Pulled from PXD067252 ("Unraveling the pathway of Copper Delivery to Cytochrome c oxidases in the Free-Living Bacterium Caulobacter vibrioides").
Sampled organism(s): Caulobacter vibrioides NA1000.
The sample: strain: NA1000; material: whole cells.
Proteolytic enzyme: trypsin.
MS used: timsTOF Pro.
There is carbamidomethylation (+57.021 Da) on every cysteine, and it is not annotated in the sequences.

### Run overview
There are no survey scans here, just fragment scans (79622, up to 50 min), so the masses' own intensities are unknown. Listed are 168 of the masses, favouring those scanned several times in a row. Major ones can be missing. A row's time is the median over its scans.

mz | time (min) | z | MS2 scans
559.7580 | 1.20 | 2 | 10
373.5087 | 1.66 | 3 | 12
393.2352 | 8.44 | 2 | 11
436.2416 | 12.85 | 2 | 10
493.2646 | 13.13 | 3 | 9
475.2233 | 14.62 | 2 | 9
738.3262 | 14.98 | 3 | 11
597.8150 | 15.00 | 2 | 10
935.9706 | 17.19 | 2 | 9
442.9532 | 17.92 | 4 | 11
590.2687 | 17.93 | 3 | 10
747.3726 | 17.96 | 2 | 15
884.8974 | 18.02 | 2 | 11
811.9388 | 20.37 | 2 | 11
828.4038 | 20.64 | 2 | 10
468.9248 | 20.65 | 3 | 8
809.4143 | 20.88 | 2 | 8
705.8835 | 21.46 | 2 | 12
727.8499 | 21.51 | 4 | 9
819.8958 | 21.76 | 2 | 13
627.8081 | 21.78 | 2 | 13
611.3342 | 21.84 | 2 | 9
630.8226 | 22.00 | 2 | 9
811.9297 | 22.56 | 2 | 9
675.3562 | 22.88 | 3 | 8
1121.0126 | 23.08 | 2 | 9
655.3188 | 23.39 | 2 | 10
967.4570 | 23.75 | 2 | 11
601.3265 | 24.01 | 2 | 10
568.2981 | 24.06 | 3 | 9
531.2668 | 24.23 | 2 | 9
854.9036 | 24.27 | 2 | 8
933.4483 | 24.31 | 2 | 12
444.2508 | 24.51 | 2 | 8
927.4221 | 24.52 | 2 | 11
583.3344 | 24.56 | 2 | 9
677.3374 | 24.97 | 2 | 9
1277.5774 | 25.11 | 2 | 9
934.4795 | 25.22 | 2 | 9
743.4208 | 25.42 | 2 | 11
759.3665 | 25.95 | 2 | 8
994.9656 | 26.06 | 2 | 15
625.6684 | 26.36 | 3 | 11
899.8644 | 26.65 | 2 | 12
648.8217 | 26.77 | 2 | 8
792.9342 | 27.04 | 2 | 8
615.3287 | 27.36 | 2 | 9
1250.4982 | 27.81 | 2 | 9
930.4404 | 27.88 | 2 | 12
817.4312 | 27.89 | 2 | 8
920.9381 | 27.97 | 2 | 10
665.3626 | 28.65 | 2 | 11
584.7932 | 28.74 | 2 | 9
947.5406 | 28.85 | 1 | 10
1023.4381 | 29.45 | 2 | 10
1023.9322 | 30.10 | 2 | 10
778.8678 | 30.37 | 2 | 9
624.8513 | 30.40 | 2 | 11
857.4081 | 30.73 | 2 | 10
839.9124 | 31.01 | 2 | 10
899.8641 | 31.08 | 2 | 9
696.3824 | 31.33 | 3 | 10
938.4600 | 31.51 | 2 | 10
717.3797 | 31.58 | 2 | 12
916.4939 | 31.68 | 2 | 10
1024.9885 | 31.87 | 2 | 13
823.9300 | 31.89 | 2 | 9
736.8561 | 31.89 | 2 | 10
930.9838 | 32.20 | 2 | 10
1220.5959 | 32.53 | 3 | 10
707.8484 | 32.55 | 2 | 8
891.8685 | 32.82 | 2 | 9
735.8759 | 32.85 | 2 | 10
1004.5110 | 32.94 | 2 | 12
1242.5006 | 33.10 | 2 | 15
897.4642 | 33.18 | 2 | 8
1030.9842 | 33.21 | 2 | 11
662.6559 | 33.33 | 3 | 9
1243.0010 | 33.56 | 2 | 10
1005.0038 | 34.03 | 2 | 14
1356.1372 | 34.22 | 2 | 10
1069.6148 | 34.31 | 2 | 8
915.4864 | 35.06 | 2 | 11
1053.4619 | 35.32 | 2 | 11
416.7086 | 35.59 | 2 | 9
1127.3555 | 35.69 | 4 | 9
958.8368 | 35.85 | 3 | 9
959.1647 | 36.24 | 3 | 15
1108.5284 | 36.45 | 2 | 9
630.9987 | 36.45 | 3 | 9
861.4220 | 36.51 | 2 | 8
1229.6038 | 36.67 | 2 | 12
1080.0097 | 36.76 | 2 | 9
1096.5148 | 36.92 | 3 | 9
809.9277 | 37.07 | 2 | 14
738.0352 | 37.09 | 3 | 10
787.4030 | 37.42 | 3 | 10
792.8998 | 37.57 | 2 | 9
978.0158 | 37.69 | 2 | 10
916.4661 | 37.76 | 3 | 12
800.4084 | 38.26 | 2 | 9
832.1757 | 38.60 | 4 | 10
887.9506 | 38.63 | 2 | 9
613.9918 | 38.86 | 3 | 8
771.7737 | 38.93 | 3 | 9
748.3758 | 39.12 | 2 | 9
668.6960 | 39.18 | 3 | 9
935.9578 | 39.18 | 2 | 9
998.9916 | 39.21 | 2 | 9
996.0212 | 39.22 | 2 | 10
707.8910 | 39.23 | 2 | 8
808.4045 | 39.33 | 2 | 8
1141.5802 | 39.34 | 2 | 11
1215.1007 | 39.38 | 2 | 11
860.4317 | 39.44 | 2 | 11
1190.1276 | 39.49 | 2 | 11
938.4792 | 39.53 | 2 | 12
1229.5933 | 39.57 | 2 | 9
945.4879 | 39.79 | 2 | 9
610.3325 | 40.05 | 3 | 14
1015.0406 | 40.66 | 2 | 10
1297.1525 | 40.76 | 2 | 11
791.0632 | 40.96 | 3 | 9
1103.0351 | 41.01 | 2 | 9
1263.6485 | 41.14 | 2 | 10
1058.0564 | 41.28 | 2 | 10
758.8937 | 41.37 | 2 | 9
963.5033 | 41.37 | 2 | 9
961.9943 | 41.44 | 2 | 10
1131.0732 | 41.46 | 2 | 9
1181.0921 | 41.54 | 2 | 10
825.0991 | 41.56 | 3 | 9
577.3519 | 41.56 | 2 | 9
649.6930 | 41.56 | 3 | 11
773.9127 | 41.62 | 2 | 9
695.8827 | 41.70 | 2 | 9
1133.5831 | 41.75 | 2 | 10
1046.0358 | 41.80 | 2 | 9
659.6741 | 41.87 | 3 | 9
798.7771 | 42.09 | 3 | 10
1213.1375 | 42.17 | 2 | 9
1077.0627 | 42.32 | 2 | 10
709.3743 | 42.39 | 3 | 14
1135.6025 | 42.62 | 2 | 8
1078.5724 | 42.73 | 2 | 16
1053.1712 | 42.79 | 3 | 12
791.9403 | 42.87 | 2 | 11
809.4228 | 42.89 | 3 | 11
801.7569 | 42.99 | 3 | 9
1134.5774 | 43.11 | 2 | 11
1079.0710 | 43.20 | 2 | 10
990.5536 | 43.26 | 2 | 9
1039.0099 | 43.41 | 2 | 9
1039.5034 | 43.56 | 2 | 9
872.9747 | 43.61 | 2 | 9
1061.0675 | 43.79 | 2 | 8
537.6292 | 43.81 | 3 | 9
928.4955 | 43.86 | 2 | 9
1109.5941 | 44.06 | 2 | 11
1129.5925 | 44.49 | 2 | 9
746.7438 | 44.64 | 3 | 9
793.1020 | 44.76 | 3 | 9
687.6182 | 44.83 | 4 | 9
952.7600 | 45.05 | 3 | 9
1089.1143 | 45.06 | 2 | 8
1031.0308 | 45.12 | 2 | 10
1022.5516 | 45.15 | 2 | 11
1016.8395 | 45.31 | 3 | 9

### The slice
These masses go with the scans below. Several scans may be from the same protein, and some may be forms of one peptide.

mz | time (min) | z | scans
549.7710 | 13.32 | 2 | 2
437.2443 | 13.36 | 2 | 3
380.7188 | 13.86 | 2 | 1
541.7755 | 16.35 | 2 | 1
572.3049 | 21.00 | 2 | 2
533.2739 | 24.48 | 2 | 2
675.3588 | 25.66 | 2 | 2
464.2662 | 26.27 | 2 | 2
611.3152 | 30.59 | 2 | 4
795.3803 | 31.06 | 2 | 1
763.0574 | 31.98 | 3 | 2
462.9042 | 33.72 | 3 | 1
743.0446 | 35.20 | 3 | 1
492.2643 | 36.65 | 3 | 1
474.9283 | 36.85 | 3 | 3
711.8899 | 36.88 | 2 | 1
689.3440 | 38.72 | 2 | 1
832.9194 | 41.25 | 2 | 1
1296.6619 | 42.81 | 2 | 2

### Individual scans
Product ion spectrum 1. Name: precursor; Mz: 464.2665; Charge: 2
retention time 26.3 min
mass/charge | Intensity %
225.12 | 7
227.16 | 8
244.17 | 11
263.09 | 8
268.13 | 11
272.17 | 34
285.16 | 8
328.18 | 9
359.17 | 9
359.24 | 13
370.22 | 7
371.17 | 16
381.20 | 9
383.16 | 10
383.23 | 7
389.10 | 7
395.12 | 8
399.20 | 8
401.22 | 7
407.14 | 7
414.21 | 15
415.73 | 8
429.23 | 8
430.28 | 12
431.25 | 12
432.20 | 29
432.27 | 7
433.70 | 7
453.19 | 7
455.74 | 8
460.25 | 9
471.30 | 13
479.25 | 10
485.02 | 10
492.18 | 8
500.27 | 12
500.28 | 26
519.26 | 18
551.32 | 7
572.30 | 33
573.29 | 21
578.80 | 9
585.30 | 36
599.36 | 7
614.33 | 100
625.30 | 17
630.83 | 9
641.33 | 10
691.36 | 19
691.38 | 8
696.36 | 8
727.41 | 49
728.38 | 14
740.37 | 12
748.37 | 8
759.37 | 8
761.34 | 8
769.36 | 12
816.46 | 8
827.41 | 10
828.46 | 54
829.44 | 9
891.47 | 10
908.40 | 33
Peptide call: VTLNVEPR [99%]
Annotation: 272.17 = y2+; 401.22 = y3+; 500.28 = y4+; 614.33 = y5+; 727.41 = y6+; 828.46 = y7+

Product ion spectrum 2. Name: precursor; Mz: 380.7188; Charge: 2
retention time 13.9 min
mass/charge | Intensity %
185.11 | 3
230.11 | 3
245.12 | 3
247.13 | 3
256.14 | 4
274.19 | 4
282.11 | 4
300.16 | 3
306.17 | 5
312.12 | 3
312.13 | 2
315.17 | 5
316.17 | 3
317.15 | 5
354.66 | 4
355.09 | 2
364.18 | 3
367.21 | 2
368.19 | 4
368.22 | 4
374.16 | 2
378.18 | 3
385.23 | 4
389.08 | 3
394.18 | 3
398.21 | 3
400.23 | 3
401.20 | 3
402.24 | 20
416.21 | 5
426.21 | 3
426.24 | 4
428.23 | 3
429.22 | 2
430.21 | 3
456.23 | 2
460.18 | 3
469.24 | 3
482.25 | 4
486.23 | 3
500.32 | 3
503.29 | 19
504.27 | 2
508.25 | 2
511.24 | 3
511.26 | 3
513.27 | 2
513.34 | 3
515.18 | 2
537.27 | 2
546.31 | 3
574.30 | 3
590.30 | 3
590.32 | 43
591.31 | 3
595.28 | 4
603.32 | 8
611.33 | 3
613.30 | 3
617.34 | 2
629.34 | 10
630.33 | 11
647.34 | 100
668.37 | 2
Peptide call: LGSTQVR [99%]
Annotation: 402.24 = y3+; 503.29 = y4+; 590.32 = y5+; 647.34 = y6+; 315.17 = y6-H2O++; 230.11 = internal-TQ; 317.15 = internal-STQ; 374.16 = internal-GSTQ; 416.21 = internal-STQV

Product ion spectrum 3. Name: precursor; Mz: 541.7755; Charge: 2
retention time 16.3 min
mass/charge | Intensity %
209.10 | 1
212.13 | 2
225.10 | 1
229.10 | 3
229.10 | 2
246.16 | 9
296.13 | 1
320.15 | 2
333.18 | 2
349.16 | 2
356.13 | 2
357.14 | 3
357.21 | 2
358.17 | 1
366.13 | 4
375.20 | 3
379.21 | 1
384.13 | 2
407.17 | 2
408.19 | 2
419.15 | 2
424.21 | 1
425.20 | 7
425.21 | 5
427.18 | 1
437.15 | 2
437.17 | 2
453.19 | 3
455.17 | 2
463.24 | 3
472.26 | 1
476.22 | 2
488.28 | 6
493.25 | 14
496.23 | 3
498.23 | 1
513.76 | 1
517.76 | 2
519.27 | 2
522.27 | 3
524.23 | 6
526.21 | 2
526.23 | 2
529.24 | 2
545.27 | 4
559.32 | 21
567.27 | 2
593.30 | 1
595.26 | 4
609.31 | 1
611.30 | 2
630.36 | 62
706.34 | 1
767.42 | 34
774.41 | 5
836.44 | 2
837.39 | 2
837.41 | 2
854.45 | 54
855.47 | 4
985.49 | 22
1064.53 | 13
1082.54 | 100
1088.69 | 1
Peptide call: PMSHAALEAR [99%]
Annotation: 246.16 = y2+; 375.20 = y3+; 488.28 = y4+; 559.32 = y5+; 630.36 = y6+; 767.42 = y7+; 854.45 = y8+; 985.49 = y9+; 493.25 = y9++; 229.10 = b2+; 453.19 = b4+; 524.23 = b5+; 595.26 = b6+; 837.39 = b8+; 358.17 = y3-NH3+; 836.44 = y8-H2O+; 837.41 = y8-NH3+; 425.20 = a4+; 496.23 = a5+; 567.27 = a6+; 1082.54 = prec+; 209.10 = internal-HA; 225.10 = internal-SH; 427.18 = internal-MSHA

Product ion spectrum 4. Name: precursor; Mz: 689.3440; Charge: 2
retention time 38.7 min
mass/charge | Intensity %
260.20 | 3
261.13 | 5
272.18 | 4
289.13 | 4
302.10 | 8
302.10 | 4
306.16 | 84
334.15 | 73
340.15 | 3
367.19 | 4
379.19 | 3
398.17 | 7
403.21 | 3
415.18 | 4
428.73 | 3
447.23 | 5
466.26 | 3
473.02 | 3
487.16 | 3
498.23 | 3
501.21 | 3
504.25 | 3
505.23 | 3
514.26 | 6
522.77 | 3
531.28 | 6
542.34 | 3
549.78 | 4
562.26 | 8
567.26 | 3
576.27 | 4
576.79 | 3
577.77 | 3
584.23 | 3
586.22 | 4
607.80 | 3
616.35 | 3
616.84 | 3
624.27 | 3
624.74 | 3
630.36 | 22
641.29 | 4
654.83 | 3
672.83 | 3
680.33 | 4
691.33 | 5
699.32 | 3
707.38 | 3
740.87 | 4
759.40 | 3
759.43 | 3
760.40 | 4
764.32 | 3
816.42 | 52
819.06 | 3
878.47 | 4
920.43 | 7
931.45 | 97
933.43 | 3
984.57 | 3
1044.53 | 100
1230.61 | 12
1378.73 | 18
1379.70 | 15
Peptide call: FWLDGEVQEVR [99%]
Annotation: 531.28 = y4+; 630.36 = y5+; 759.40 = y6+; 816.42 = y7+; 931.45 = y8+; 1044.53 = y9+; 522.77 = y9++; 1230.61 = y10+; 334.15 = b2+; 562.26 = b4+; 514.26 = y4-NH3+; 306.16 = a2+; 680.33 = prec-H2O++; 302.10 = internal-DGE

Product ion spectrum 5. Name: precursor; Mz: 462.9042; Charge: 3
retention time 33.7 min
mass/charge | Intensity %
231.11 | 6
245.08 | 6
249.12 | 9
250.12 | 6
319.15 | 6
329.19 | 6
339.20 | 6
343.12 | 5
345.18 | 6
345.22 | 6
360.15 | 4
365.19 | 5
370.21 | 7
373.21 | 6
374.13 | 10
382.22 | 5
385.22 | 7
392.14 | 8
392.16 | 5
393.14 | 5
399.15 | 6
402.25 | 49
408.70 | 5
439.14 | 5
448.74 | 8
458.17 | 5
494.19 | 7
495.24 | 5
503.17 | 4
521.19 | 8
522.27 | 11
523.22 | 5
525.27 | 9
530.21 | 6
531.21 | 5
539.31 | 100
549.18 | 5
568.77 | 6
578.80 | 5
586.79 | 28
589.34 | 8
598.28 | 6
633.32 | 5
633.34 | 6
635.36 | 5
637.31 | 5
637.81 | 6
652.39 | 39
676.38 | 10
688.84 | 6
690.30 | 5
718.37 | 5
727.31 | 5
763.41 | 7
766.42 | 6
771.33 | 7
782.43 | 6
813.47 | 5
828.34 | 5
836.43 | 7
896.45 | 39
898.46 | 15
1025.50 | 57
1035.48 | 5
Peptide call: LTFEDEIHGVAR [99%]
Annotation: 345.22 = y3+; 402.25 = y4+; 539.31 = y5+; 652.39 = y6+; 896.45 = y8+; 448.74 = y8++; 1025.50 = y9+; 586.79 = y10++; 637.31 = y11++; 385.22 = y4-NH3+; 522.27 = y5-NH3+; 635.36 = y6-NH3+; 763.41 = y7-H2O+; 382.22 = y7-H2O++; 245.08 = internal-ED; 392.14 = internal-FED; 521.19 = internal-FEDE; 637.81 = y11++ isotope

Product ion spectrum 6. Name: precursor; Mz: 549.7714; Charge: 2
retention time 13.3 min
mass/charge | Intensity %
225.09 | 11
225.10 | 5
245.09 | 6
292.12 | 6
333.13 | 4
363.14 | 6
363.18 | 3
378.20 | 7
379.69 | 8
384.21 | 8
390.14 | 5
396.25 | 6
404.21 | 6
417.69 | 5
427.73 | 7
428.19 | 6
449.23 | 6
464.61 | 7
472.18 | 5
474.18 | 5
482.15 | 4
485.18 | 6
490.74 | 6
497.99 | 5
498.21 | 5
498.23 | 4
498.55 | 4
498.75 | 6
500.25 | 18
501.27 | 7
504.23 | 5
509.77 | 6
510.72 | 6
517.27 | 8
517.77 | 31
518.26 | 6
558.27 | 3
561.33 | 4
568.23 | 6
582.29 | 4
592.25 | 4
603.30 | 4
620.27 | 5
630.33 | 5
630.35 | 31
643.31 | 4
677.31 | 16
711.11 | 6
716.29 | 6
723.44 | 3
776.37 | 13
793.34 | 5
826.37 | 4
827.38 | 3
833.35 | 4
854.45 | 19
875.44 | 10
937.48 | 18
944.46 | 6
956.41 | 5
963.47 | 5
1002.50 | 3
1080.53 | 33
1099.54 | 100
Against scan 3, this peptide measures about 15.99 Da heavier. Recurring here: scan 3's y6+ and y8+. Moved by the same mass: scan 3's b2+ to 245.09.
Peptide call: PM(+15.99)SHAALEAR [90%]
Annotation: 630.35 = y6+; 384.21 = y7++; 854.45 = y8+; 427.73 = y8++; 245.09 = b2+; 937.48 = y9-CH4SO+; 517.77 = prec-CH4SO++

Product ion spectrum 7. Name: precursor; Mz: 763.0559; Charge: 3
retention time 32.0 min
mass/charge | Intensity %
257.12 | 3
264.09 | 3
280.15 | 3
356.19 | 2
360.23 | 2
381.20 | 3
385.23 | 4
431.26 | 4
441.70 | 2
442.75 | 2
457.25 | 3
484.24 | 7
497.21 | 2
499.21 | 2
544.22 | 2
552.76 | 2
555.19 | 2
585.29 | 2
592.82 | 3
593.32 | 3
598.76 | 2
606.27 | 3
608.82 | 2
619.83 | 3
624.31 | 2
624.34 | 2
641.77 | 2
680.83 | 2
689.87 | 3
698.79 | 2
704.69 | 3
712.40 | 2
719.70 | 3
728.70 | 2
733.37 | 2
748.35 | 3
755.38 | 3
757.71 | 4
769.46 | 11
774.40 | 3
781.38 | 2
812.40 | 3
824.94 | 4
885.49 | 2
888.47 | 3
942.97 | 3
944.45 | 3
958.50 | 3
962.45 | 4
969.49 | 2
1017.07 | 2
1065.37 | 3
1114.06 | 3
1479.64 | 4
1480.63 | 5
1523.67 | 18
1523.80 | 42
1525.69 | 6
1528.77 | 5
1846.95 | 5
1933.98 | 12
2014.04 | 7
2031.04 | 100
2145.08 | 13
Peptide call: AANPSAEVTYVDGKDPVAAAAAAK [90%]
Annotation: 431.26 = y5+; 769.46 = y9+; 385.23 = y9++; 442.75 = y10++; 592.82 = y13++; 774.40 = y16++; 888.47 = y18++; 1846.95 = y19+; 1933.98 = y20+; 2031.04 = y21+; 2145.08 = y22+; 257.12 = b3+; 958.50 = y20-H2O++; 2014.04 = y21-NH3+; 484.24 = internal-PSAEV; 593.32 = y13++ isotope

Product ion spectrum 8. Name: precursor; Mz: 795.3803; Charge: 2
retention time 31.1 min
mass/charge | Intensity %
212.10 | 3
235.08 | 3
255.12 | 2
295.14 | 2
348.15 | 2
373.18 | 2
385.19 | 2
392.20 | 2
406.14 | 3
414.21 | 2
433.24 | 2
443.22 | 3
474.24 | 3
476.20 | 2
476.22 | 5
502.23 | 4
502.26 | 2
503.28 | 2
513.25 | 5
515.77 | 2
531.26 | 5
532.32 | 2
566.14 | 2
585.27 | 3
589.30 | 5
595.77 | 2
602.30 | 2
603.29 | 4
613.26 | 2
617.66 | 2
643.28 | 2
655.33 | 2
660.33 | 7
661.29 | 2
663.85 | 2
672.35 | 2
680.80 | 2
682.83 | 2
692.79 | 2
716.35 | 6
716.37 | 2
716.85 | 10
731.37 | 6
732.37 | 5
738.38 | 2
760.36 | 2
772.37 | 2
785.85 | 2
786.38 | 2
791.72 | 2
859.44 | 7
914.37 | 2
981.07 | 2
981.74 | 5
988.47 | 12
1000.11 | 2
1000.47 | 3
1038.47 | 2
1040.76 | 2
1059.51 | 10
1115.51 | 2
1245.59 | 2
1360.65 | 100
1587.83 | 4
Peptide call: ASAPGFAEQAAIDDAR [99%]
Annotation: 476.20 = y4+; 589.30 = y5+; 660.33 = y6+; 731.37 = y7+; 859.44 = y8+; 988.47 = y9+; 1059.51 = y10+; 1360.65 = y13+; 716.35 = y14++; 531.26 = b6+; 602.30 = b7+; 1245.59 = y12-H2O+; 212.10 = b3-H2O+; 513.25 = b6-H2O+; 786.38 = prec-H2O++; 502.23 = internal-PGFAE

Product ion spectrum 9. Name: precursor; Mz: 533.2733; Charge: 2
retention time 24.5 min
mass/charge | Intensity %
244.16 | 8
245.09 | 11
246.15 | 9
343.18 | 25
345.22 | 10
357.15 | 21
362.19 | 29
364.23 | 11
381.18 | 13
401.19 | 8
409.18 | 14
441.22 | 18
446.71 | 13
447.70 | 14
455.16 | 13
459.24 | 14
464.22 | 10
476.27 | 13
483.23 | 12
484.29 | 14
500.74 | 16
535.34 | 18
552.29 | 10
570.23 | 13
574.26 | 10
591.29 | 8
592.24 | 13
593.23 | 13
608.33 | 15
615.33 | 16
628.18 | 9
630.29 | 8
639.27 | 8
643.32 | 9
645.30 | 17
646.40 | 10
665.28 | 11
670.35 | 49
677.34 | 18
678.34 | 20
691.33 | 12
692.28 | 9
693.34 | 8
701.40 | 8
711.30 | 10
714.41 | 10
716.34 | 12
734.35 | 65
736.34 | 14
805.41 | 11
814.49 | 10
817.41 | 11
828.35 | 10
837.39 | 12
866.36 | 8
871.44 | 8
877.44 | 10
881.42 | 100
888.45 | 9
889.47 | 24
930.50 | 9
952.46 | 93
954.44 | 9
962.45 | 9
Peptide call: IAFGGM(+15.99)AGTPK [90%]
Annotation: 345.22 = y3+; 677.34 = y7+; 734.35 = y8+; 881.42 = y9+; 441.22 = y9++; 952.46 = y10+; 716.34 = y8-H2O+

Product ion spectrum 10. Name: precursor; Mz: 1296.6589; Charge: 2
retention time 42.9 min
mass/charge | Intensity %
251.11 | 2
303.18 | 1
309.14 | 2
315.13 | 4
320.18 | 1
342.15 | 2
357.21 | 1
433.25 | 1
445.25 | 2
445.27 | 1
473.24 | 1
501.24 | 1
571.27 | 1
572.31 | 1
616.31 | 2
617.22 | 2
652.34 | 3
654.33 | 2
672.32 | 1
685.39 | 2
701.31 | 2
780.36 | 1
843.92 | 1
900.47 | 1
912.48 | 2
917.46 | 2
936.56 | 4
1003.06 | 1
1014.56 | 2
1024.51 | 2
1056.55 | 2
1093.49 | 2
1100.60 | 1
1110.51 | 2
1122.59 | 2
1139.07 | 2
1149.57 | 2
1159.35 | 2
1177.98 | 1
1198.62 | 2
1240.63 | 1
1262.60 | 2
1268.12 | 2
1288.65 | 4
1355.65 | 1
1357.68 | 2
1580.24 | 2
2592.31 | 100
Peptide call: NSGTIGGNIANGSPIGDMPPALIAAGAR [60%]
Annotation: 303.18 = y3+; 445.25 = y5+; 936.56 = y10+; 473.24 = b5+; 342.15 = b4-H2O+; 2592.31 = prec+

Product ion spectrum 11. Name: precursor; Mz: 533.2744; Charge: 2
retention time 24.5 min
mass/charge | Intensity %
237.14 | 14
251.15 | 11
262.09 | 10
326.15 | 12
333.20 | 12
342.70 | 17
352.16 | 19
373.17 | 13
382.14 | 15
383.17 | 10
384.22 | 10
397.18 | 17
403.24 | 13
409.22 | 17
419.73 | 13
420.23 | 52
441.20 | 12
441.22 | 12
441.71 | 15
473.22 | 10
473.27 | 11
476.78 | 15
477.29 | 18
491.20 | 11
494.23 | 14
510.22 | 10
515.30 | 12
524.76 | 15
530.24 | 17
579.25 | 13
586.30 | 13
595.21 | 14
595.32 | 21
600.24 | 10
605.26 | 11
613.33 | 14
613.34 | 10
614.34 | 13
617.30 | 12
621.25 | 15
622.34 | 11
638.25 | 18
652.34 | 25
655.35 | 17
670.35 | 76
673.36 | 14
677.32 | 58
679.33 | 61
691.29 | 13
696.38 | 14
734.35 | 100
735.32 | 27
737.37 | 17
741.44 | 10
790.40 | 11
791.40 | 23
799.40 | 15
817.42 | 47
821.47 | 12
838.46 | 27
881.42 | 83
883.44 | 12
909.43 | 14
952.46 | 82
The same precursor as scan 9 and at about the same time. The peaks in common include scan 9's y8+, y9+, y9++ and y10+.
Peptide call: IAFGGM(+15.99)AGTPK [99%]
Annotation: 473.27 = y5+; 237.14 = y5++; 677.32 = y7+; 734.35 = y8+; 881.42 = y9+; 441.22 = y9++; 952.46 = y10+; 384.22 = y4-H2O+; 670.35 = y8-CH4SO+; 817.42 = y9-CH4SO+; 524.76 = prec-NH3++; 262.09 = internal-GGM(+15.99)

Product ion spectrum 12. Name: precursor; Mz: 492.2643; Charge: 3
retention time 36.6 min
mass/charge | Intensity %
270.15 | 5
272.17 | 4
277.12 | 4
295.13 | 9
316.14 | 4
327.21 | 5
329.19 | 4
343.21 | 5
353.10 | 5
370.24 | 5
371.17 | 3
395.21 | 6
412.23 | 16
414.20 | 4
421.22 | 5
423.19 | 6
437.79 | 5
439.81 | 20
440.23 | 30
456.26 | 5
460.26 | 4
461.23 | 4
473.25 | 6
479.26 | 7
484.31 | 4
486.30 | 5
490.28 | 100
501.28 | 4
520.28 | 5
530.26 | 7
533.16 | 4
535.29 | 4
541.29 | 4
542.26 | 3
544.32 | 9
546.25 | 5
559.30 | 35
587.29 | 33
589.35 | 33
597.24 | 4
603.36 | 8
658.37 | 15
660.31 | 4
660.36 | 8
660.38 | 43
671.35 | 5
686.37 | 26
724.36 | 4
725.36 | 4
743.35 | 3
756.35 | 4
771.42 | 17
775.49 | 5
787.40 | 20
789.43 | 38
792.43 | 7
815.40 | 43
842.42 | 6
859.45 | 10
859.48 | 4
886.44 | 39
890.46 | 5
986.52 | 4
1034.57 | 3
Peptide call: RPGEFVEAVFAPR [99%]
Annotation: 272.17 = y2+; 343.21 = y3+; 490.28 = y4+; 589.35 = y5+; 660.38 = y6+; 789.43 = y7+; 395.21 = y7++; 440.23 = b4+; 587.29 = b5+; 686.37 = b6+; 815.40 = b7+; 886.44 = b8+; 473.25 = y4-NH3+; 771.42 = y7-H2O+; 423.19 = b4-NH3+; 412.23 = a4+; 559.30 = a5+; 658.37 = a6+; 277.12 = internal-EF; 530.26 = internal-PGEFV

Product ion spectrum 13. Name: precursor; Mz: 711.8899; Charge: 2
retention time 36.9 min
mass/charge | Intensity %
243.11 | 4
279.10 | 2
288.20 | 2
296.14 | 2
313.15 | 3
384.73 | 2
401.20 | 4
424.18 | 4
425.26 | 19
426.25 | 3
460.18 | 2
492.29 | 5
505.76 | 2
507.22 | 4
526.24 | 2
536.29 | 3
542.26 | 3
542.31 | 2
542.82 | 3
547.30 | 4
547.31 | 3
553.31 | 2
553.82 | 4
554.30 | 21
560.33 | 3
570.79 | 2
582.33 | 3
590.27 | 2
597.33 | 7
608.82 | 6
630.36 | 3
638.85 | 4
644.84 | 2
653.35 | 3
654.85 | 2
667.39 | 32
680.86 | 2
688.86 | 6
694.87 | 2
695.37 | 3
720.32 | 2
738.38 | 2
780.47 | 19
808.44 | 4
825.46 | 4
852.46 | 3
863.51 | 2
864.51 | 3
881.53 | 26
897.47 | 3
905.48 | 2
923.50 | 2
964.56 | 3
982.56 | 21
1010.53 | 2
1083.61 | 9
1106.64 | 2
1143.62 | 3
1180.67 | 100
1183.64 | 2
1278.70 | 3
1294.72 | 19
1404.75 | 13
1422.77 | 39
Peptide call: GANPTTTLLEHLR [99%]
Annotation: 288.20 = y2+; 425.26 = y3+; 554.30 = y4+; 667.39 = y5+; 780.47 = y6+; 881.53 = y7+; 982.56 = y8+; 1083.61 = y9+; 542.31 = y9++; 1180.67 = y10+; 1294.72 = y11+; 243.11 = b3+; 542.26 = b6+; 536.29 = y4-H2O+; 863.51 = y7-H2O+; 864.51 = y7-NH3+; 964.56 = y8-H2O+; 582.33 = y10-NH3++; 638.85 = y11-H2O++; 424.18 = b5-NH3+; 738.38 = b8-H2O+; 852.46 = b9-NH3+; 1422.77 = prec+; 313.15 = internal-NPT; 401.20 = internal-PTTT

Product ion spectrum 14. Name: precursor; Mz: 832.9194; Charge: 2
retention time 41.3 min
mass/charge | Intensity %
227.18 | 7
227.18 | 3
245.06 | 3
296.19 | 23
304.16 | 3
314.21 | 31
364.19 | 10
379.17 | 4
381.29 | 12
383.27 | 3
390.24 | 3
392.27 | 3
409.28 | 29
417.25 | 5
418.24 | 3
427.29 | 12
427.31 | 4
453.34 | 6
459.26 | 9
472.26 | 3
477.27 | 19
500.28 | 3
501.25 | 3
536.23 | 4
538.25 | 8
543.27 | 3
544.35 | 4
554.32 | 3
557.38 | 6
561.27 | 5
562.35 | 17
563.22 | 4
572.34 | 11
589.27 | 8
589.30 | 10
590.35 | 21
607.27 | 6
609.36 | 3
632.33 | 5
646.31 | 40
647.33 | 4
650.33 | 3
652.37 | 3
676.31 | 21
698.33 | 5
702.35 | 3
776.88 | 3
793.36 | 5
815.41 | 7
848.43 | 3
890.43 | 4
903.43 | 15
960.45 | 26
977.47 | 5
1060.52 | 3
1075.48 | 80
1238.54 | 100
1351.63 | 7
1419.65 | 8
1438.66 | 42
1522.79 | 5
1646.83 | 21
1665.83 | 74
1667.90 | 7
Peptide call: no peptide assigned
Several fragments fit a peptide of similar m/z: LLSLYNGAWGGDIER, charge 2, m/z 832.42; its peaks: 227.18 = b2+; 304.16 = y2+; 314.21 = b3+; 417.25 = y3+; 589.30 = y5+; 590.35 = b5+; 646.31 = y6+; 903.43 = y8+; 960.45 = y9+

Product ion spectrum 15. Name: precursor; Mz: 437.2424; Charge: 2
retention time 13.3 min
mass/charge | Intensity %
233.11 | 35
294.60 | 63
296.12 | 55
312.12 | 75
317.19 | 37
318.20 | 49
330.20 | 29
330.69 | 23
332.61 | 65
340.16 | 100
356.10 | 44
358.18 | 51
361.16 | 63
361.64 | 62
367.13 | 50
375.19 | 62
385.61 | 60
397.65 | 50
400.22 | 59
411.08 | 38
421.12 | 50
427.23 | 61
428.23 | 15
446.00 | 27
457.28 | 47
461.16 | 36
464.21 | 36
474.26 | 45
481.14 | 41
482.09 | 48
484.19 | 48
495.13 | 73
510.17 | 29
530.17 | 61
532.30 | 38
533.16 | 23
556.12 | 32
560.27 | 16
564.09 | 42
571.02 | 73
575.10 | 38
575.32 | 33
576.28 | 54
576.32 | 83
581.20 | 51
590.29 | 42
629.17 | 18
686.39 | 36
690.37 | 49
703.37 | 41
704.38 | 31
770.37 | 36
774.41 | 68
Peptide call: VAQTVAER [90%]
Annotation: 375.19 = y3+; 474.26 = y4+; 575.32 = y5+; 703.37 = y6+; 774.41 = y7+; 400.22 = b4+; 358.18 = y3-NH3+

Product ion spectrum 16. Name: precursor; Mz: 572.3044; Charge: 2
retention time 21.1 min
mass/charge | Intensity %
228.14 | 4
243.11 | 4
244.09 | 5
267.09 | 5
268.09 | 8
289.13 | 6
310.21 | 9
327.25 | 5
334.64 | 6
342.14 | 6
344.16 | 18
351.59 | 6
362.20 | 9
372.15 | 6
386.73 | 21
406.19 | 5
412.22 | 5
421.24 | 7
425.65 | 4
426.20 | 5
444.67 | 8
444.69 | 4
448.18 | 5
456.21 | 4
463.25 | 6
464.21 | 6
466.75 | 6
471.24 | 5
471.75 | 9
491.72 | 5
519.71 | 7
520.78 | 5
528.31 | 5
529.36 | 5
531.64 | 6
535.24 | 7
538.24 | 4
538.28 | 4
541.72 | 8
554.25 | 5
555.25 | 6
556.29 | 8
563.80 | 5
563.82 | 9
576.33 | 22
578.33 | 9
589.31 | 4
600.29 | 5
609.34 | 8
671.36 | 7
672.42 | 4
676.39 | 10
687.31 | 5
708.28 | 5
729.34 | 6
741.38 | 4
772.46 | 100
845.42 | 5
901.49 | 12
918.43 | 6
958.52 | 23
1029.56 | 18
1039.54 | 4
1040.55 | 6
Peptide call: NAGEPVLTGSAK [99%]
Annotation: 362.20 = y4+; 463.25 = y5+; 576.33 = y6+; 772.46 = y8+; 386.73 = y8++; 901.49 = y9+; 958.52 = y10+; 1029.56 = y11+; 243.11 = b3+; 372.15 = b4+; 344.16 = a4+; 310.21 = internal-PVL

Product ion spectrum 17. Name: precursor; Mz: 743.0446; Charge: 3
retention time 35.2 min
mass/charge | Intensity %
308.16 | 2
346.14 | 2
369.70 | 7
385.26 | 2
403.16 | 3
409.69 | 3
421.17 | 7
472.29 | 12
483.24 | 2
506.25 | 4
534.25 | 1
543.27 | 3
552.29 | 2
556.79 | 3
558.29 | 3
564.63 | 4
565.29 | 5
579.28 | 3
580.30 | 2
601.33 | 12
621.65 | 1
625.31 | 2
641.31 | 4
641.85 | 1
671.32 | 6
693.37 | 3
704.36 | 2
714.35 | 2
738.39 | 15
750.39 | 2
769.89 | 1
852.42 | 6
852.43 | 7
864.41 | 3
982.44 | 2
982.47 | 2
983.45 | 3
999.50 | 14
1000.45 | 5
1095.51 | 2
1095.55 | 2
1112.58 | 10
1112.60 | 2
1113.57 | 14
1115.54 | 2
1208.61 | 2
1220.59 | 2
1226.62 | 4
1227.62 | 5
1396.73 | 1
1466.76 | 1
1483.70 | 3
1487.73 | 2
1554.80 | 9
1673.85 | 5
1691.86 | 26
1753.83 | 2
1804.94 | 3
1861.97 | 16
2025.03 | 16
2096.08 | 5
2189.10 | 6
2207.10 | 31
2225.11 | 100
Peptide call: YVDALDAISALYPDLGLMMR [60%]; or YEDEINKRTAAENEFVGLK selected as M+1 [10%]
Annotation (top candidate): 1095.55 = y9+; 1208.61 = y10+; 409.69 = y7-NH3++
Probably co-isolated: EAYGIHASNGILFNHESPLR, charge 3, m/z 742.38; its peaks: 385.26 = y3+; 421.17 = b4+; 472.29 = y4+; 601.33 = y5+; 671.32 = b6+; 738.39 = y6+; 852.43 = y7+; 999.50 = y8+; 1000.45 = b10+; 1112.58 = y9+; 1226.62 = b12+; 1396.73 = y12+; 1487.73 = b14+; 1554.80 = y14+; 1691.86 = y15+; 1753.83 = b16+; 1804.94 = y16+; 1861.97 = y17+; 2025.03 = y18+; 2096.08 = y19+

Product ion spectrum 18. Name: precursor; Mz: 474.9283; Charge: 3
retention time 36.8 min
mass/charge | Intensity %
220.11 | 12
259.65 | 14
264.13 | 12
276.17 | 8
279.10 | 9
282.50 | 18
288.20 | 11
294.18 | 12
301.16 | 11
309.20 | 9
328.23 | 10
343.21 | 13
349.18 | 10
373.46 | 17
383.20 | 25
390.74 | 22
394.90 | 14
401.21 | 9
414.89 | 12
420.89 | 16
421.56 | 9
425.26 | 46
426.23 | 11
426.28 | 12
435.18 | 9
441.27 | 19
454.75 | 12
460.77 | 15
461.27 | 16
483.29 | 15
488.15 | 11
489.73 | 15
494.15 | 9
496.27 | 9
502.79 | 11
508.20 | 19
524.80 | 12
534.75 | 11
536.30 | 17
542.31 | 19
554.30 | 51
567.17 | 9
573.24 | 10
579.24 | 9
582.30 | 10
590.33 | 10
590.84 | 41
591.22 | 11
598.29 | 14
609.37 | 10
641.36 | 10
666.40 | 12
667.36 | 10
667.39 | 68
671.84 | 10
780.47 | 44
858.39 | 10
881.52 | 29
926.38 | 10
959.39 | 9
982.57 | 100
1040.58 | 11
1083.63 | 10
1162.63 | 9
The same neutral mass as scan 13, in a different charge state and at about the same time. Recurring here: scan 13's y3+, y4+, y5+, y6+, y7+, y8+, y9+ and y9++.
Peptide call: GANPTTTLLEHLR [99%]
Annotation: 288.20 = y2+; 425.26 = y3+; 554.30 = y4+; 667.39 = y5+; 780.47 = y6+; 390.74 = y6++; 881.52 = y7+; 441.27 = y7++; 982.57 = y8+; 1083.63 = y9+; 542.31 = y9++; 590.84 = y10++; 536.30 = y4-H2O+

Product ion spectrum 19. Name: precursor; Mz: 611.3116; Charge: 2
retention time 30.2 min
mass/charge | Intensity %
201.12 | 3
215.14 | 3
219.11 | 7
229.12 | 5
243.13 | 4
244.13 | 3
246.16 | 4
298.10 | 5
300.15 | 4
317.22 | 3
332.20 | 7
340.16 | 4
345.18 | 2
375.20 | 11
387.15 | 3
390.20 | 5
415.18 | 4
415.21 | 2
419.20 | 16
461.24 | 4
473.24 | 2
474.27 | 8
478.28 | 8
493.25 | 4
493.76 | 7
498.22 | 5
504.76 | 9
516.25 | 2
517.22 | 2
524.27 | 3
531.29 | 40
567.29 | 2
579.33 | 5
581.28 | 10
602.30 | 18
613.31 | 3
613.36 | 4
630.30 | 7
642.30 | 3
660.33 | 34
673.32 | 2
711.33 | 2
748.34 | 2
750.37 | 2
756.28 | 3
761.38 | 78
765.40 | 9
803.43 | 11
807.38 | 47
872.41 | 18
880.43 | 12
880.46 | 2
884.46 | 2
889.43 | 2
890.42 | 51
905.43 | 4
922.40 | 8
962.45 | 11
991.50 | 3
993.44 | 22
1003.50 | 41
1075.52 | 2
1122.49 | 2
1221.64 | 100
Peptide call: AFLETEGVEAR [99%]
Annotation: 246.16 = y2+; 375.20 = y3+; 474.27 = y4+; 531.29 = y5+; 660.33 = y6+; 761.38 = y7+; 890.42 = y8+; 1003.50 = y9+; 219.11 = b2+; 332.20 = b3+; 461.24 = b4+; 872.41 = y8-H2O+; 493.25 = y9-H2O++; 673.32 = b6-H2O+; 602.30 = prec-H2O++; 243.13 = internal-LE; 390.20 = internal-FLE
Probably co-isolated: VEADPEGYWR, charge 2, m/z 611.28; its peaks: 229.12 = b2+; 300.15 = b3+; 415.18 = b4+; 581.28 = y4+; 807.38 = y6+; 922.40 = y7+; 993.44 = y8+; 1122.49 = y9+

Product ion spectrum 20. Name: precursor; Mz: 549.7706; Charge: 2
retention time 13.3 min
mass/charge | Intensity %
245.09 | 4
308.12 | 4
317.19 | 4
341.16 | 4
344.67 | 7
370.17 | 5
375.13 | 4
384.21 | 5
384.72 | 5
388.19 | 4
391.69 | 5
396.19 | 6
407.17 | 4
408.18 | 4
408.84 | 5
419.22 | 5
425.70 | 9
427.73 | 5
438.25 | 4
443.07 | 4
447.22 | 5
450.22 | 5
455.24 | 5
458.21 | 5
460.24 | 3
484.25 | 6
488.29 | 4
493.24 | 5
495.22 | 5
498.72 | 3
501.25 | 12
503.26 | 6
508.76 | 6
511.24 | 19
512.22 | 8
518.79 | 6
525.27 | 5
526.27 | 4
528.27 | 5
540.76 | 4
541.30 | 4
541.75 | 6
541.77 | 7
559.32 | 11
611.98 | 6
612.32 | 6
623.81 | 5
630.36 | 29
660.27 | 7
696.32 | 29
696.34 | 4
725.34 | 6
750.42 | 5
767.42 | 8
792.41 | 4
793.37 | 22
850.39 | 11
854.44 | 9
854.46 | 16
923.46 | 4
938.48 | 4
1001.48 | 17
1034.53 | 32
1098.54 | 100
Same precursor as scan 6 and at about the same time. Recurring here: scan 6's y6+, y7++, y8+ and y8++.
Peptide call: PM(+15.99)SHAALEAR [99%]
Annotation: 559.32 = y5+; 630.36 = y6+; 767.42 = y7+; 384.21 = y7++; 854.44 = y8+; 427.73 = y8++; 1001.48 = y9+; 501.25 = y9++; 541.30 = y5-H2O+; 419.22 = y8-NH3++; 540.76 = prec-H2O++

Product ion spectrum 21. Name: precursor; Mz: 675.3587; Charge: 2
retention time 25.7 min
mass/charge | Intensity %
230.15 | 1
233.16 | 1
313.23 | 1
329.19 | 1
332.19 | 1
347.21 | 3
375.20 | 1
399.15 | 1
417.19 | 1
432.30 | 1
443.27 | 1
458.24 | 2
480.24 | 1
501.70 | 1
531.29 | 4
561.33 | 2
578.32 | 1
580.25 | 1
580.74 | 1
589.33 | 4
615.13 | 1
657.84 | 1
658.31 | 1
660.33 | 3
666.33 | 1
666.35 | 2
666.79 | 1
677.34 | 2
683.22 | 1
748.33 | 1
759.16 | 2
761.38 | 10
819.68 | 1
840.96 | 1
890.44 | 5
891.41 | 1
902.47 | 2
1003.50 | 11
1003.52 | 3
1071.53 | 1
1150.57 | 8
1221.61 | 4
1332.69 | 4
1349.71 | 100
Against scan 19, this peptide measures about 128.09 Da heavier. The peaks in common include that scan's y3+, y5+, y6+, y7+, y8+ and y9+. Shifted by that mass: that scan's b2+ to 347.21 (b3+ here), b4+ to 589.33 (b5+ here).
Peptide call: KAFLETEGVEAR [99%]
Annotation: 375.20 = y3+; 531.29 = y5+; 660.33 = y6+; 761.38 = y7+; 890.44 = y8+; 1003.50 = y9+; 1150.57 = y10+; 1221.61 = y11+; 347.21 = b3+; 589.33 = b5+; 329.19 = b3-H2O+; 443.27 = b4-NH3+; 666.35 = prec-H2O++; 1349.71 = prec+

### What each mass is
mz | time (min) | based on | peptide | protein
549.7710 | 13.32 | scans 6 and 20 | PM(+15.99)SHAALEAR | BolA-related transcriptional regulator (A0A0H3CCI0)
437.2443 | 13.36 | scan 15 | VAQTVAER | Beta-glucosidase (A0A0H3C8A9)
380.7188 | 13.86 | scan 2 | LGSTQVR | Xanthine dehydrogenase small subunit (A0A0H3CB95)
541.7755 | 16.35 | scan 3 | PMSHAALEAR | BolA-related transcriptional regulator (A0A0H3CCI0)
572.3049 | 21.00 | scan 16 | NAGEPVLTGSAK | Beta-glucosidase (A0A0H3C8A9)
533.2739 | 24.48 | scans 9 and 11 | IAFGGM(+15.99)AGTPK | Xanthine dehydrogenase small subunit (A0A0H3CB95)
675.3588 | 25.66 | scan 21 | KAFLETEGVEAR | Xanthine dehydrogenase small subunit (A0A0H3CB95)
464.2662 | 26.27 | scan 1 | VTLNVEPR | Beta-glucosidase (A0A0H3C8A9)
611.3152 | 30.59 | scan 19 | AFLETEGVEAR | Xanthine dehydrogenase small subunit (A0A0H3CB95)
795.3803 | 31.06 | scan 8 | ASAPGFAEQAAIDDAR | Beta-glucosidase (A0A0H3C8A9)
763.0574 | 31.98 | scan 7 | AANPSAEVTYVDGKDPVAAAAAAK | Beta-glucosidase (A0A0H3C8A9)
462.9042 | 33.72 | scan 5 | LTFEDEIHGVAR | Xanthine dehydrogenase small subunit (A0A0H3CB95)
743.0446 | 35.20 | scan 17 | YVDALDAISALYPDLGLMMR (uncertain) | Xanthine dehydrogenase small subunit (A0A0H3CB95), if the peptide is right
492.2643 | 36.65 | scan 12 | RPGEFVEAVFAPR | Xanthine dehydrogenase small subunit (A0A0H3CB95)
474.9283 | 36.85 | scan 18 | GANPTTTLLEHLR | Xanthine dehydrogenase small subunit (A0A0H3CB95)
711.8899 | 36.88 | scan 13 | GANPTTTLLEHLR | Xanthine dehydrogenase small subunit (A0A0H3CB95)
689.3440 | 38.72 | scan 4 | FWLDGEVQEVR | Xanthine dehydrogenase small subunit (A0A0H3CB95)
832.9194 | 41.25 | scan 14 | unlabelled | -
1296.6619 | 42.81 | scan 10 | NSGTIGGNIANGSPIGDMPPALIAAGAR (uncertain) | Xanthine dehydrogenase small subunit (A0A0H3CB95), if the peptide is right

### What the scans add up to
- Scans 1, 7, 8, 15 and 16: 5 peptides of Beta-glucosidase (CCNA_01832, A0A0H3C8A9). These scans cover residues 374-381, 458-481, 586-601, 710-717 and 743-754 of its 762 residues.
- Scans 2, 4, 5, 9, 11, 12, 13, 18, 19 and 21: 8 peptides of Xanthine dehydrogenase small subunit (CCNA_02702, A0A0H3CB95). These scans cover residues 7-30, 183-194, 286-292, 347-359, 400-410 and 463-474 of its 482 residues. Scans 10 and 17 may belong here too.